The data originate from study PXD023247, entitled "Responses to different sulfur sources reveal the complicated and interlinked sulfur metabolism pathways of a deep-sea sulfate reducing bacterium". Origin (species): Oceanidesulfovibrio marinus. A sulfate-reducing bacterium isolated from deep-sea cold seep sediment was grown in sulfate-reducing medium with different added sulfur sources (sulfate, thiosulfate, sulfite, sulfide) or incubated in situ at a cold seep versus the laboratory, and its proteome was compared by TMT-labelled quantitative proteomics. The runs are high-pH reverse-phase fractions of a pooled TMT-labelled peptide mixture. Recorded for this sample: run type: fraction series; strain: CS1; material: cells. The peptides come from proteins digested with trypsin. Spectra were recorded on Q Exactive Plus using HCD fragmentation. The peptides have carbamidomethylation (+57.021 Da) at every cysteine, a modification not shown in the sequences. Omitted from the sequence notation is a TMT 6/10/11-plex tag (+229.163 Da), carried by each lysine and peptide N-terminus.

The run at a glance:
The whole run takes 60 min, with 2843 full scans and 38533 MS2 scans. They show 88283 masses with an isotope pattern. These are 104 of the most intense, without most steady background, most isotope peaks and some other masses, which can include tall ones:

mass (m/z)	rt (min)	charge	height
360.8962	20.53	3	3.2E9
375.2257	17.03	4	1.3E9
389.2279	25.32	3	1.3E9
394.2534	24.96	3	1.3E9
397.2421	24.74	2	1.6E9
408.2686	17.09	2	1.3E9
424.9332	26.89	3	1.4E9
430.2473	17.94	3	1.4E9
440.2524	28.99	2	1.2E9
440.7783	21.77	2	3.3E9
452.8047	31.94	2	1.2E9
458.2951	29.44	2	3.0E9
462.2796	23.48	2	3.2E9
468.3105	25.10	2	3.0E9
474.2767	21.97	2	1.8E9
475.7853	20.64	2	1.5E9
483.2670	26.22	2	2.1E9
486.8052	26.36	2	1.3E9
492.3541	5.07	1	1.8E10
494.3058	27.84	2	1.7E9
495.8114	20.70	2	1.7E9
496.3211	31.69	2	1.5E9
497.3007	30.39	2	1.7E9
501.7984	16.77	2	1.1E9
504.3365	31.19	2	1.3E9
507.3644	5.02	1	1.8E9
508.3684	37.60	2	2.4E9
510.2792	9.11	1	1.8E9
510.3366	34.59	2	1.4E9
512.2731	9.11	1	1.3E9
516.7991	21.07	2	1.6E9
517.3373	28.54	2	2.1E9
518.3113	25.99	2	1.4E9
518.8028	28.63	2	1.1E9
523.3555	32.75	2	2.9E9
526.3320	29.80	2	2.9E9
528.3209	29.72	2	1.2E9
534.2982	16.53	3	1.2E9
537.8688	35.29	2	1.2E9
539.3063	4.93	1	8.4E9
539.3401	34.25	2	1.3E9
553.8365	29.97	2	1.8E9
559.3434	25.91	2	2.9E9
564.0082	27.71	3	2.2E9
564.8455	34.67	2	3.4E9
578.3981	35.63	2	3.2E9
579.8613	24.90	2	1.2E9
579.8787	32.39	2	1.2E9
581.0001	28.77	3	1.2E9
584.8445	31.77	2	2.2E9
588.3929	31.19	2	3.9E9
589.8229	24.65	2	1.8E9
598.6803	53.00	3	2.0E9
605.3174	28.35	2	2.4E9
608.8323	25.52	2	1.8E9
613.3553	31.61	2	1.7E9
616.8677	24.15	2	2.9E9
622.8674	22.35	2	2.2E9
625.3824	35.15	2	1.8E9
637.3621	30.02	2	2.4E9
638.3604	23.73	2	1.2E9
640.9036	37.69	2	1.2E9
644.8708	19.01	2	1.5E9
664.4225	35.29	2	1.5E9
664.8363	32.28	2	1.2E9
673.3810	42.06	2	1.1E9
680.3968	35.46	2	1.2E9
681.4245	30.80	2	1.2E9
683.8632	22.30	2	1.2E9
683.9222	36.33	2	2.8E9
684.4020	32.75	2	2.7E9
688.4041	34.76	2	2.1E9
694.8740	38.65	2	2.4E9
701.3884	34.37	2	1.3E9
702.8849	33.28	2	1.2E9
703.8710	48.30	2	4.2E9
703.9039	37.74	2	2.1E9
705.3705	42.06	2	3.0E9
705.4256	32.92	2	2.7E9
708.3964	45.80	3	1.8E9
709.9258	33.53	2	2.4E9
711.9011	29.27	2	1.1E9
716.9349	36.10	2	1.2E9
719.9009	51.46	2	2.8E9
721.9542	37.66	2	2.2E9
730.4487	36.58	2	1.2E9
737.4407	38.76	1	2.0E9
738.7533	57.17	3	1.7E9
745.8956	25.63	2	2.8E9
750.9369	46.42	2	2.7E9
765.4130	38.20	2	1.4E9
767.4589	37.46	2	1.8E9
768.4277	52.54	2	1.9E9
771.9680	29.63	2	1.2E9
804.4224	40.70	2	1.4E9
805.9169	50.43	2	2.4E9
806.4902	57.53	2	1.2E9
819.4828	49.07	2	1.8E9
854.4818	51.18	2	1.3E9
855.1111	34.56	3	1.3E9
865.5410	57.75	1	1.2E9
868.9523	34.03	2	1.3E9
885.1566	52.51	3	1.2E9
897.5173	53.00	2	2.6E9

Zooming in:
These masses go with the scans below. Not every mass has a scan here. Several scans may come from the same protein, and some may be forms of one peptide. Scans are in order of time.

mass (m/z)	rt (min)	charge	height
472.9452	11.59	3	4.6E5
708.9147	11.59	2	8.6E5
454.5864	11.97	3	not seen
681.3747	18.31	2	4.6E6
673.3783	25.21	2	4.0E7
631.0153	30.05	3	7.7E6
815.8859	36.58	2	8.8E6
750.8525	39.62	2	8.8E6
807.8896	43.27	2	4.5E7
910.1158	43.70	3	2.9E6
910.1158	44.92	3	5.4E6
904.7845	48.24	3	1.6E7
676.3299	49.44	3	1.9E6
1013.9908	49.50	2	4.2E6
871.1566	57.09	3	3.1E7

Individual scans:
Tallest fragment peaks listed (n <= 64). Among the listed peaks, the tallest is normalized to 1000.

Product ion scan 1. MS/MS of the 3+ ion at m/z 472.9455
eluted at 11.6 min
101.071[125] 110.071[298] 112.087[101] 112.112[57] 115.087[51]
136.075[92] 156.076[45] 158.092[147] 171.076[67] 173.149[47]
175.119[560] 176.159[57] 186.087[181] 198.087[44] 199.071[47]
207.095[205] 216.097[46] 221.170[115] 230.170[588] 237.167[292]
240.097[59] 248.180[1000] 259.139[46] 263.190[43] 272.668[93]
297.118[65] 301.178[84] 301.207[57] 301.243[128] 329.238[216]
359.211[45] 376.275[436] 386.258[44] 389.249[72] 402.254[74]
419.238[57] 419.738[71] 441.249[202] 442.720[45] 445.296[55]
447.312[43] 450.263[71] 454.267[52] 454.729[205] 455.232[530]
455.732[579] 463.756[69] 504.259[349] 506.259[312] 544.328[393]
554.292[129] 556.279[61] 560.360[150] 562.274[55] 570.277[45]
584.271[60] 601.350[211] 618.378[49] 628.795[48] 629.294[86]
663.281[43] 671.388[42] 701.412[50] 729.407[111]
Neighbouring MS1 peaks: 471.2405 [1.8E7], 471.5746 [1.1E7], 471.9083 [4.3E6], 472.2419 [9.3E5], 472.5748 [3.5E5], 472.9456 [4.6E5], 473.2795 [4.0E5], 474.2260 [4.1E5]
Assignments: 376.275 is y1, 237.167 is y2++, 560.360 is y3, 301.207 is b1, 402.254 is b2, 544.328 is b4, 601.350 is b5, 729.407 is b6, 671.388 is y4-NH3, 445.296 is a3, 701.412 is a6, 101.071 is Imm-Q, 230.170 is tag ion
Assignment: ATAAGQQSPK
Confidence: 99%

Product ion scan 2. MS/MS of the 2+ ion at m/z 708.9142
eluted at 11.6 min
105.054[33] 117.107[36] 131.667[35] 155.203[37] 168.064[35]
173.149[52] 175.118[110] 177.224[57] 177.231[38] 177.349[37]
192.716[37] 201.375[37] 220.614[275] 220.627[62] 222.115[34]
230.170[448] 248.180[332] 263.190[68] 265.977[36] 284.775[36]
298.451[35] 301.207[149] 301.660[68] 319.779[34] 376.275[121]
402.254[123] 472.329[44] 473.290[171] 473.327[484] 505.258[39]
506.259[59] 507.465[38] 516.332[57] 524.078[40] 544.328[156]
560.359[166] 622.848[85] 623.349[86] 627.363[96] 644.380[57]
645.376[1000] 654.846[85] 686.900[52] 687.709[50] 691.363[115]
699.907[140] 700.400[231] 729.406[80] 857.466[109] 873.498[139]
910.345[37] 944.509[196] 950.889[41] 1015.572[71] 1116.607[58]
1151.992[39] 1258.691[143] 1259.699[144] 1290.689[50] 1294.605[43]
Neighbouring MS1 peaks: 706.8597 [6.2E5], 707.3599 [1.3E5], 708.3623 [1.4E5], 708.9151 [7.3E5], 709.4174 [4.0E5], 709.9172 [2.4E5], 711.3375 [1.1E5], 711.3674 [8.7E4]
The same neutral mass as scan 1, in a different charge state and at about the same time. The peaks in common include scan 1's b1, b2, b4, b6, y1 and y3.
Assignments: 376.275 is y1, 473.327 is y2, 560.359 is y3, 873.498 is y6, 1015.572 is y8, 301.207 is b1, 402.254 is b2, 473.290 is b3, 544.328 is b4, 729.406 is b6, 857.466 is b7, 516.332 is a4, 699.907 is precursor-H2O++, 700.400 is precursor-NH3++, 230.170 is tag ion
Assignment: ATAAGQQSPK
Confidence: 99%

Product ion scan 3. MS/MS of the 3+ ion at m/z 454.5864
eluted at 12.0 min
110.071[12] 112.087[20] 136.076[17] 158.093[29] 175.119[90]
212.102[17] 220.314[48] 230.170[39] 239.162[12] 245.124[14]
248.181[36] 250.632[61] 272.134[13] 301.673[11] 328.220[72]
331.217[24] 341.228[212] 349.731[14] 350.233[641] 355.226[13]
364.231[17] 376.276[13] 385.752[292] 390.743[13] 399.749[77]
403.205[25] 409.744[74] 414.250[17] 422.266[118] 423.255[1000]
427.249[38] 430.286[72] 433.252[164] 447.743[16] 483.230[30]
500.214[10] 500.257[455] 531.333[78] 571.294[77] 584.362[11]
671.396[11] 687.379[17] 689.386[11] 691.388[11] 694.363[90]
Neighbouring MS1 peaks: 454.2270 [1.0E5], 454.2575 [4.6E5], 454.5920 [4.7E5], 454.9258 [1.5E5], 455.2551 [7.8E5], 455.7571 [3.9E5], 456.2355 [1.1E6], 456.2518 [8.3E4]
Assignments: 175.119 is y1, 403.205 is y3, 500.257 is y4, 250.632 is y4++, 571.294 is y5, 331.217 is b1, 430.286 is b2, 531.333 is b3, 158.093 is y1-NH3, 272.134 is y2-NH3, 483.230 is y4-NH3, 433.252 is precursor-CH4SO+++, 112.087 is Imm-R-NH3, 230.170 is tag ion
Assignment: TVTM[Oxidation]IAPNNR
Confidence: 99%

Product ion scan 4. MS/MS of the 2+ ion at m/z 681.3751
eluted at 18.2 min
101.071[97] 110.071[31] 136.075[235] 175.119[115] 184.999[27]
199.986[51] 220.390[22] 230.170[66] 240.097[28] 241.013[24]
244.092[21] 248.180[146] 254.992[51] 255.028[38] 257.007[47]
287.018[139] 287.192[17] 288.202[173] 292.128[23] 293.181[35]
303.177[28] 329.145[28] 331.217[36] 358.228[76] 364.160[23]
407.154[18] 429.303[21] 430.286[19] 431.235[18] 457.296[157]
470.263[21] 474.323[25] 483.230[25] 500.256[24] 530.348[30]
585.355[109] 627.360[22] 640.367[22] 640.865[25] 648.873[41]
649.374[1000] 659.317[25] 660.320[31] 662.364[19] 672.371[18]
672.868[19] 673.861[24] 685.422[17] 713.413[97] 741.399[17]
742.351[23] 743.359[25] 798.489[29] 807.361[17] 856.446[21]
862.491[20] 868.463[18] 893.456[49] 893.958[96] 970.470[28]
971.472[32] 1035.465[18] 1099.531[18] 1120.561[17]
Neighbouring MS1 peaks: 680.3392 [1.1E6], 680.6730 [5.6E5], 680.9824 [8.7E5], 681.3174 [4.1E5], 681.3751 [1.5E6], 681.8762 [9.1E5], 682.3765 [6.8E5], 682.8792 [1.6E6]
The same neutral mass as scan 3, in a different charge state, but 6 min later. Recurring here: scan 3's b1, b2, y1 and y4.
Assignments: 175.119 is y1, 500.256 is y4, 331.217 is b1, 430.286 is b2, 862.491 is b6, 483.230 is y4-NH3, 868.463 is y8-CH4SO, 798.489 is b6-CH4SO, 649.374 is precursor-CH4SO++, 672.371 is precursor-H2O++, 230.170 is tag ion, 672.868 is precursor-H2O++ M+1
Assignment: TVTM[Oxidation]IAPNNR
Confidence: 50%

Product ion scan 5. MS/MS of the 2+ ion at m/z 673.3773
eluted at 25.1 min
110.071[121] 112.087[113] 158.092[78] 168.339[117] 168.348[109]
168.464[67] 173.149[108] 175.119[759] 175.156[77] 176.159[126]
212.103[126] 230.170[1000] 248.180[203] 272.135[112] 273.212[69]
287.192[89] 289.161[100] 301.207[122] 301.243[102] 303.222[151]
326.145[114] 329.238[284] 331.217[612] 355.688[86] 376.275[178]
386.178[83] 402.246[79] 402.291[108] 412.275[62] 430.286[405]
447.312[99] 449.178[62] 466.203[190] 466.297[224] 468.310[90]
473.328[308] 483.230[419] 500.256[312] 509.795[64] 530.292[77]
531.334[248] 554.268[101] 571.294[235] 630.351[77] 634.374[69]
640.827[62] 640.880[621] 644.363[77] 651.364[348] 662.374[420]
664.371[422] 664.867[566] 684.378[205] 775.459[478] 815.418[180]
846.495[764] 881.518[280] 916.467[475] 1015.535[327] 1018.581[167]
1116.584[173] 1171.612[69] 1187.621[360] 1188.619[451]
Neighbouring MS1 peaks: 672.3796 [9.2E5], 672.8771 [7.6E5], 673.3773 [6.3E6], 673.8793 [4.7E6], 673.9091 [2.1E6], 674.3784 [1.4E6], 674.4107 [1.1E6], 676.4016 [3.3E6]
Compared with scan 3, the neutral mass is about 16.00 Da lighter. Recurring here: scan 3's b1, b2, b3, y1, y4 and y5.
Assignments: 175.119 is y1, 289.161 is y2, 500.256 is y4, 571.294 is y5, 684.378 is y6, 815.418 is y7, 916.467 is y8, 1015.535 is y9, 331.217 is b1, 430.286 is b2, 531.334 is b3, 662.374 is b4, 775.459 is b5, 846.495 is b6, 158.092 is y1-NH3, 272.135 is y2-NH3, 386.178 is y3-NH3, 483.230 is y4-NH3, 554.268 is y5-NH3, 412.275 is b2-H2O, 644.363 is b4-H2O, 303.222 is a1, 402.291 is a2, 664.371 is precursor-H2O++, 664.867 is precursor-NH3++, 212.103 is int PN, 326.145 is int PNN, 112.087 is Imm-R-NH3, 230.170 is tag ion
Assignment: TVTMIAPNNR
Confidence: 99%

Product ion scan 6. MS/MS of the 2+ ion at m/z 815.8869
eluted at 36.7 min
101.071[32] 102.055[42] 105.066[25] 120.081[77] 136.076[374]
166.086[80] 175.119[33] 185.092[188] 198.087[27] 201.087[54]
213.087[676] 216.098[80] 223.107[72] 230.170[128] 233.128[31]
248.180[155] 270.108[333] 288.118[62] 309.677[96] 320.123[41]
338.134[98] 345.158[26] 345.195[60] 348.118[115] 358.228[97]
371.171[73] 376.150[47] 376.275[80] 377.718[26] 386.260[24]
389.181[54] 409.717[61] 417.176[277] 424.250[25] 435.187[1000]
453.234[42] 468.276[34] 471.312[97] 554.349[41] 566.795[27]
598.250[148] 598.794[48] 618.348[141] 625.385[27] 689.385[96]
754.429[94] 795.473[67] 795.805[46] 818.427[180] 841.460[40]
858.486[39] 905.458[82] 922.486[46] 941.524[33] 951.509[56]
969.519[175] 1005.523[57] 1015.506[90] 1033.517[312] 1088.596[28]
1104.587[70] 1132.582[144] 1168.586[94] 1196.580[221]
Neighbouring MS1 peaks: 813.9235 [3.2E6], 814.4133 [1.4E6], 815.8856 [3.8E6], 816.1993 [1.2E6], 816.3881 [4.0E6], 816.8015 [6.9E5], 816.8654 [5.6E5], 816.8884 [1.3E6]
Assignments: 166.086 is y1, 223.107 is y2, 338.134 is y3, 435.187 is y4, 598.250 is y5, 358.228 is b1, 471.312 is b2, 618.348 is b3, 689.385 is b4, 818.427 is b5, 905.458 is b6, 1033.517 is b7, 1196.580 is b8, 320.123 is y3-H2O, 417.176 is y4-H2O, 554.349 is b3-CH4SO, 625.385 is b4-CH4SO, 754.429 is b5-CH4SO, 841.460 is b6-CH4SO, 969.519 is b7-CH4SO, 1015.506 is b7-H2O, 1132.582 is b8-CH4SO, 1005.523 is a7, 1168.586 is a8, 185.092 is int PD-CO, 198.087 is int SQ-H2O, 201.087 is int AE, 213.087 is int PD, 216.098 is int SQ, 270.108 is int PDG, 288.118 is int AES, 376.150 is int YPD, 389.181 is int QYP, 101.071 is Imm-Q, 102.055 is Imm-E, 120.081 is Imm-F, 136.076 is Imm-Y, 230.170 is tag ion
Assignment: QLM[Oxidation]AESQYPDGF
Confidence: 99%

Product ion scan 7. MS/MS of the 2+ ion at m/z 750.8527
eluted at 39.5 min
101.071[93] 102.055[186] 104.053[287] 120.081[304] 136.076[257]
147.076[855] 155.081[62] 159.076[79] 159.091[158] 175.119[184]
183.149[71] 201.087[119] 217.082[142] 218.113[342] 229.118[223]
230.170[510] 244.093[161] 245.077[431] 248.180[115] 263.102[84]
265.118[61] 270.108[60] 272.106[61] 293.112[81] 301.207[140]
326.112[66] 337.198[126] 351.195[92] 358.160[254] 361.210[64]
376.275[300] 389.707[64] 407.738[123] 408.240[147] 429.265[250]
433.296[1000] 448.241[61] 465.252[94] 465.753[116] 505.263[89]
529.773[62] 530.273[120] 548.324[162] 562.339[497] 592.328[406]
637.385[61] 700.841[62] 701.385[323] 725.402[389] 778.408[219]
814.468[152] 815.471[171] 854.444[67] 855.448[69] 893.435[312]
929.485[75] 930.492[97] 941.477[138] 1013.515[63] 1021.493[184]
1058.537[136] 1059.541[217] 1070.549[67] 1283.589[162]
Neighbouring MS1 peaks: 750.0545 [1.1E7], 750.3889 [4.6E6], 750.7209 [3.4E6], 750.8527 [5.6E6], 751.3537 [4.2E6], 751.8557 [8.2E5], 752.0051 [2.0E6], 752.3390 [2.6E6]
Assignments: 147.076 is y1, 218.113 is y2, 301.207 is b1, 429.265 is b2, 592.328 is b3, 778.408 is b4, 893.435 is b5, 1021.493 is b6, 1283.589 is b8, 201.087 is y2-NH3, 101.071 is Imm-Q, 120.081 is Imm-F, 136.076 is Imm-Y, 159.091 is Imm-W, 230.170 is tag ion
Assignment: AQYWDQFDAQ
Confidence: 99%

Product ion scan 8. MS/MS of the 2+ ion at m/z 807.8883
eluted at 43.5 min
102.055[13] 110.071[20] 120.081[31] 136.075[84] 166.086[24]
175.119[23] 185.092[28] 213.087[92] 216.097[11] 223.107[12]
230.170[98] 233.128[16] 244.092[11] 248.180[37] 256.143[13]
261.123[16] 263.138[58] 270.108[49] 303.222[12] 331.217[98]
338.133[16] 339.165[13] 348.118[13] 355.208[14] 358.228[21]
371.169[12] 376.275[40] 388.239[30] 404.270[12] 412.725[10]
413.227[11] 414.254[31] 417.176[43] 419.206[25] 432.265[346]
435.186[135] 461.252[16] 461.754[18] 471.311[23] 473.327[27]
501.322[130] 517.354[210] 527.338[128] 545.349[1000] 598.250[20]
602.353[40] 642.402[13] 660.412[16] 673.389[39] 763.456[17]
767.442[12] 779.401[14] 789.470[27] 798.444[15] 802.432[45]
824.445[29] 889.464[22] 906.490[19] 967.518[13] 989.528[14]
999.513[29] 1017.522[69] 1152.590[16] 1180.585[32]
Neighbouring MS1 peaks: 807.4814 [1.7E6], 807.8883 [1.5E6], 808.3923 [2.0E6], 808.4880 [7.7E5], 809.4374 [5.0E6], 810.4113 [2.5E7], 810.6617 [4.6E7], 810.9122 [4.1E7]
Relative to scan 6, the neutral mass is about 16.00 Da lighter. Shared peaks include scan 6's b1, b2, y1, y2, y3, y4 and y5. Moved by the same mass: that scan's b3 to 602.353, b4 to 673.389, b5 to 802.432, b6 to 889.464, b7 to 1017.522.
Assignments: 166.086 is y1, 223.107 is y2, 338.133 is y3, 435.186 is y4, 598.250 is y5, 358.228 is b1, 471.311 is b2, 602.353 is b3, 673.389 is b4, 802.432 is b5, 889.464 is b6, 1017.522 is b7, 1180.585 is b8, 417.176 is y4-H2O, 999.513 is b7-H2O, 989.528 is a7, 1152.590 is a8, 102.055 is Imm-E, 120.081 is Imm-F, 136.075 is Imm-Y, 230.170 is tag ion
Assignment: QLMAESQYPDGF
Confidence: 99%

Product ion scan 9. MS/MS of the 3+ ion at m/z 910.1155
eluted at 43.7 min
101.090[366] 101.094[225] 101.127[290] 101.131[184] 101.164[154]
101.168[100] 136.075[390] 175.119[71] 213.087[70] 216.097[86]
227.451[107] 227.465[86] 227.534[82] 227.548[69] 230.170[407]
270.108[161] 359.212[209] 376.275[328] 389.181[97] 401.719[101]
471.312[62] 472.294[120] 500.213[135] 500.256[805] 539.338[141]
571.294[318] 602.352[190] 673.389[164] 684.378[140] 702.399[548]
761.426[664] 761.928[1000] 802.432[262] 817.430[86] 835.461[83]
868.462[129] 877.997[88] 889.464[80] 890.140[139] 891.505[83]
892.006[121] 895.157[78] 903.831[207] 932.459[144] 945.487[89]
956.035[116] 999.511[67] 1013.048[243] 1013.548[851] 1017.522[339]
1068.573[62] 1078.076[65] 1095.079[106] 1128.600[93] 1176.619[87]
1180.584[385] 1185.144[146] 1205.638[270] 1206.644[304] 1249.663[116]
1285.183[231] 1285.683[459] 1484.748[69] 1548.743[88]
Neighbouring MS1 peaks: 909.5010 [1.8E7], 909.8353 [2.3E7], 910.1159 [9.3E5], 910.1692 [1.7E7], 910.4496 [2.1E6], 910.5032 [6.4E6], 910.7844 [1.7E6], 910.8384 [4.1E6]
Relative to scan 3, this peptide measures about 1366.59 Da heavier. The peaks in common include scan 3's y1, y4 and y5.
Assignments: 175.119 is y1, 500.256 is y4, 571.294 is y5, 684.378 is y6, 932.459 is y8, 1548.743 is y14, 471.312 is b2, 602.352 is b3, 673.389 is b4, 802.432 is b5, 889.464 is b6, 1017.522 is b7, 1180.584 is b8, 868.462 is y8-CH4SO, 1068.573 is y10-CH4SO, 1484.748 is y14-CH4SO, 999.511 is b7-H2O, 270.108 is int PDG, 389.181 is int QYP, 136.075 is Imm-Y, 230.170 is tag ion
Assignment: QLMAESQYPDGFTVTM[Oxidation]IAPNNR
Confidence: 99%

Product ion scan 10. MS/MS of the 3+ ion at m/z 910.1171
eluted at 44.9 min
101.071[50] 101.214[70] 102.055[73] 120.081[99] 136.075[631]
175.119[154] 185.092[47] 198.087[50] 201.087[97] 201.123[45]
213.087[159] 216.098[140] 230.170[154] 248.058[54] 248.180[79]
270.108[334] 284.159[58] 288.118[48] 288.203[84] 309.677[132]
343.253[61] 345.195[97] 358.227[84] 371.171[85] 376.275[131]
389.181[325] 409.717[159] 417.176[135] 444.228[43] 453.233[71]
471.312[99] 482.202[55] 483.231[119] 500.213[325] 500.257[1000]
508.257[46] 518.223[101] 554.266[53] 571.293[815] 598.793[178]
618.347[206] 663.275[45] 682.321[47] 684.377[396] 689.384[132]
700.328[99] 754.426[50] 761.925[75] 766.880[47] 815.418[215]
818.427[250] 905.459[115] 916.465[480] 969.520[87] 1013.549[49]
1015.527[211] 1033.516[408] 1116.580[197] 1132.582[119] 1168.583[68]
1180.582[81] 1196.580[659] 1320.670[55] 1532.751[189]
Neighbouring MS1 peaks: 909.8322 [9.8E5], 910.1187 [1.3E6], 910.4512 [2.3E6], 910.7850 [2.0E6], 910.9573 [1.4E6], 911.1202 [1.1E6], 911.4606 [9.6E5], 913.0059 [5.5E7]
The same precursor as scan 9. A modification may sit on another residue here, which would move the fragments between the two sites. Recurring here: scan 9's b2, y1, y4, y5 and y6.
Assignments: 175.119 is y1, 500.257 is y4, 571.293 is y5, 684.377 is y6, 815.418 is y7, 916.465 is y8, 1015.527 is y9, 1116.580 is y10, 1320.670 is y12, 1532.751 is y14, 766.880 is y14++, 358.227 is b1, 471.312 is b2, 618.347 is b3, 689.384 is b4, 818.427 is b5, 905.459 is b6, 1033.516 is b7, 1196.580 is b8, 483.231 is y4-NH3, 554.266 is y5-NH3, 754.426 is b5-CH4SO, 969.520 is b7-CH4SO, 1132.582 is b8-CH4SO, 1168.583 is a8, 185.092 is int PD-CO, 198.087 is int SQ-H2O, 201.087 is int AE, 201.123 is int TV, 213.087 is int PD, 216.098 is int SQ, 270.108 is int PDG, 288.118 is int AES, 389.181 is int QYP, 417.176 is int PDGF, 518.223 is int PDGFT, 101.071 is Imm-Q, 102.055 is Imm-E, 120.081 is Imm-F, 136.075 is Imm-Y, 230.170 is tag ion
Assignment: QLM[Oxidation]AESQYPDGFTVTMIAPNNR
Confidence: 99%

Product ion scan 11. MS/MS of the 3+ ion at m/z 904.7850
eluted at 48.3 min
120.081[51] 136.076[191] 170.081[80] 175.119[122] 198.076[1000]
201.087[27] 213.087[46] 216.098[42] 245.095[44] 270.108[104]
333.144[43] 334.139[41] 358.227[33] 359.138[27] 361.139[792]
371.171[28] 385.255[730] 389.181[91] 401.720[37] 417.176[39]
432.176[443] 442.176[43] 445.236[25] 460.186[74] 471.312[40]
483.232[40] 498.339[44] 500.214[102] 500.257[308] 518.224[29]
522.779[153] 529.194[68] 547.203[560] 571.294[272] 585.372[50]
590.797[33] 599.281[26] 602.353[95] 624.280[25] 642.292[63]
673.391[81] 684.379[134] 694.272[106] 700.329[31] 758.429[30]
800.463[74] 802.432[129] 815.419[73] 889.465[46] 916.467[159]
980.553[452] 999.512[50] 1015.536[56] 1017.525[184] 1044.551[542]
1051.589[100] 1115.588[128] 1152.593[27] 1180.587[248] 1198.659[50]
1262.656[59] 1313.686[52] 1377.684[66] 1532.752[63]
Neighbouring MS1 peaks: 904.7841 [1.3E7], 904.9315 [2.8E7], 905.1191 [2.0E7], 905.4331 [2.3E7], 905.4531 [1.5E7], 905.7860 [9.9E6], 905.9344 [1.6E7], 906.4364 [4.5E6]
Compared with scan 9, the neutral mass is about 15.99 Da lighter. The peaks in common include scan 9's b5, b6, b7, b8, y1, y4, y5 and y6. Moved by the same mass: scan 9's y8 to 916.467, y14 to 1532.752.
Assignments: 175.119 is y1, 500.257 is y4, 571.294 is y5, 684.379 is y6, 815.419 is y7, 916.467 is y8, 1015.536 is y9, 1532.752 is y14, 358.227 is b1, 471.312 is b2, 602.353 is b3, 673.391 is b4, 802.432 is b5, 889.465 is b6, 1017.525 is b7, 1180.587 is b8, 483.232 is y4-NH3, 999.512 is b7-H2O, 1152.593 is a8, 270.108 is int PDG, 389.181 is int QYP, 417.176 is int PDGF, 518.224 is int PDGFT, 120.081 is Imm-F, 136.076 is Imm-Y
Assignment: QLMAESQYPDGFTVTMIAPNNR
Confidence: 99%

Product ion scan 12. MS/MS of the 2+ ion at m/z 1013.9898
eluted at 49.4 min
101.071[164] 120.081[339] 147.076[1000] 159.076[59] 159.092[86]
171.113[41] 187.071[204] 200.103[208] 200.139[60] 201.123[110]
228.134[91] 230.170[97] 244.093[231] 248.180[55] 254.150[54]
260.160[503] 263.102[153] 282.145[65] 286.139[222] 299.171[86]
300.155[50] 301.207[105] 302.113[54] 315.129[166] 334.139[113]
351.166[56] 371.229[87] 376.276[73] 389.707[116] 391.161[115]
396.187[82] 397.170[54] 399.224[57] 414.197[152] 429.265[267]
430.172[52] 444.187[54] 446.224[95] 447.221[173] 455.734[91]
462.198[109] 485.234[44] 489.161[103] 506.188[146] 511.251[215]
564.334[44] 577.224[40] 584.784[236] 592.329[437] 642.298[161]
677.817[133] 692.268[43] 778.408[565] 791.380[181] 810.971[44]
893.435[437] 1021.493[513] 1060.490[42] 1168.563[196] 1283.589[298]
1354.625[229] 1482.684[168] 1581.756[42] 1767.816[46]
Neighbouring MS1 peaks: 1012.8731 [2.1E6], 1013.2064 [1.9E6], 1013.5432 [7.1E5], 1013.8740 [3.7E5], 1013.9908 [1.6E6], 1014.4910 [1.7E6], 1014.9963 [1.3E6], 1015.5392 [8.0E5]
Against scan 7, the neutral mass is about 526.27 Da heavier. The peaks in common include that scan's b1, b2, b3, b4, b5, b6, b8 and y1.
Assignments: 147.076 is y1, 260.160 is y2, 446.224 is y4, 301.207 is b1, 429.265 is b2, 592.329 is b3, 778.408 is b4, 893.435 is b5, 1021.493 is b6, 1168.563 is b7, 1283.589 is b8, 1354.625 is b9, 1482.684 is b10, 1581.756 is b11, 1767.816 is b13, 564.334 is a3, 159.076 is int DA-CO, 171.113 is int VA, 187.071 is int DA, 200.103 is int AQ, 200.139 is int QV-CO, 228.134 is int QV, 244.093 is int DQ, 263.102 is int FD, 286.139 is int VAD, 299.171 is int AQV, 300.155 is int ADI, 302.113 is int WD, 315.129 is int DAQ, 334.139 is int FDA, 391.161 is int DQF, 399.224 is int VADI, 414.197 is int DAQV, 430.172 is int WDQ, 462.198 is int QFDA, 506.188 is int DQFD, 101.071 is Imm-Q, 120.081 is Imm-F, 159.092 is Imm-W, 230.170 is tag ion
Assignment: AQYWDQFDAQVADIQ
Confidence: 99%

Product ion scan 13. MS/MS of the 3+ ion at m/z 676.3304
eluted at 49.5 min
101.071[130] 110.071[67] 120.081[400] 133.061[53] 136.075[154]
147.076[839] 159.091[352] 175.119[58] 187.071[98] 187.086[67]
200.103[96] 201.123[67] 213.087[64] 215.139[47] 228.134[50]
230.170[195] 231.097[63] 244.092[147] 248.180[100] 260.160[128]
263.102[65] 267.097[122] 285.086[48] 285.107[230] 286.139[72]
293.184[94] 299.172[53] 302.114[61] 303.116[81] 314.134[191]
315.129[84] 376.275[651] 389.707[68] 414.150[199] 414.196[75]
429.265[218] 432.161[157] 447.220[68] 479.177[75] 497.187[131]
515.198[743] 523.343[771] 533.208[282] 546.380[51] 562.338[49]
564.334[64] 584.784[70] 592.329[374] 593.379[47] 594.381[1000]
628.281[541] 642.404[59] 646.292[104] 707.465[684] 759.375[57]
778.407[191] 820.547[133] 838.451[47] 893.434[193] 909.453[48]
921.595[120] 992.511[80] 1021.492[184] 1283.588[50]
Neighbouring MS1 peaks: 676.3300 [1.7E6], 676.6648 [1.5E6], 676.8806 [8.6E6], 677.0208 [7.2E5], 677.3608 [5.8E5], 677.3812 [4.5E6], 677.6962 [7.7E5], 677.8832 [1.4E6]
The same neutral mass as scan 12, at another charge and at about the same time. Shared peaks include scan 12's b2, b3, b4, b5, b6, b8, y1 and y2.
Assignments: 147.076 is y1, 260.160 is y2, 429.265 is b2, 592.329 is b3, 778.407 is b4, 893.434 is b5, 1021.492 is b6, 1283.588 is b8, 564.334 is a3, 286.139 is int VAD, 299.172 is int AQV, 315.129 is int DAQ, 414.196 is int DAQV, 101.071 is Imm-Q, 120.081 is Imm-F, 136.075 is Imm-Y, 159.091 is Imm-W, 230.170 is tag ion
Assignment: AQYWDQFDAQVADIQ
Confidence: 99%

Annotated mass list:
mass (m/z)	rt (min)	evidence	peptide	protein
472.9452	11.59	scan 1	ATAAGQQSPK	ABC transporter substrate-binding protein (A0A6P1ZEQ2)
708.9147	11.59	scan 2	ATAAGQQSPK	ABC transporter substrate-binding protein (A0A6P1ZEQ2)
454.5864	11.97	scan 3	TVTM[Oxidation]IAPNNR	ABC transporter substrate-binding protein (A0A6P1ZEQ2)
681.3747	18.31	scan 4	TVTM[Oxidation]IAPNNR (uncertain)	ABC transporter substrate-binding protein (A0A6P1ZEQ2), if the peptide is right
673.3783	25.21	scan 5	TVTMIAPNNR	ABC transporter substrate-binding protein (A0A6P1ZEQ2)
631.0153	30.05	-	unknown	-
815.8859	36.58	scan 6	QLM[Oxidation]AESQYPDGF	ABC transporter substrate-binding protein (A0A6P1ZEQ2)
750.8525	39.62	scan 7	AQYWDQFDAQ	ABC transporter substrate-binding protein (A0A6P1ZEQ2)
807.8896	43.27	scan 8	QLMAESQYPDGF	ABC transporter substrate-binding protein (A0A6P1ZEQ2)
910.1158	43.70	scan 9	QLMAESQYPDGFTVTM[Oxidation]IAPNNR	ABC transporter substrate-binding protein (A0A6P1ZEQ2)
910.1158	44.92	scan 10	QLM[Oxidation]AESQYPDGFTVTMIAPNNR	ABC transporter substrate-binding protein (A0A6P1ZEQ2)
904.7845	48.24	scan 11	QLMAESQYPDGFTVTMIAPNNR	ABC transporter substrate-binding protein (A0A6P1ZEQ2)
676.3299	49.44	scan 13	AQYWDQFDAQVADIQ	ABC transporter substrate-binding protein (A0A6P1ZEQ2)
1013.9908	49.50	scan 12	AQYWDQFDAQVADIQ	ABC transporter substrate-binding protein (A0A6P1ZEQ2)
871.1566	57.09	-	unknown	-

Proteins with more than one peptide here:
- Scans 1, 2, 3, 5, 6, 7, 8, 9, 10, 11, 12 and 13: 6 peptides of ABC transporter substrate-binding protein (DQK91_19555, A0A6P1ZEQ2). These scans cover residues 312-321, 341-362 and 392-406 of its 516 residues. Scan 4 may belong here too.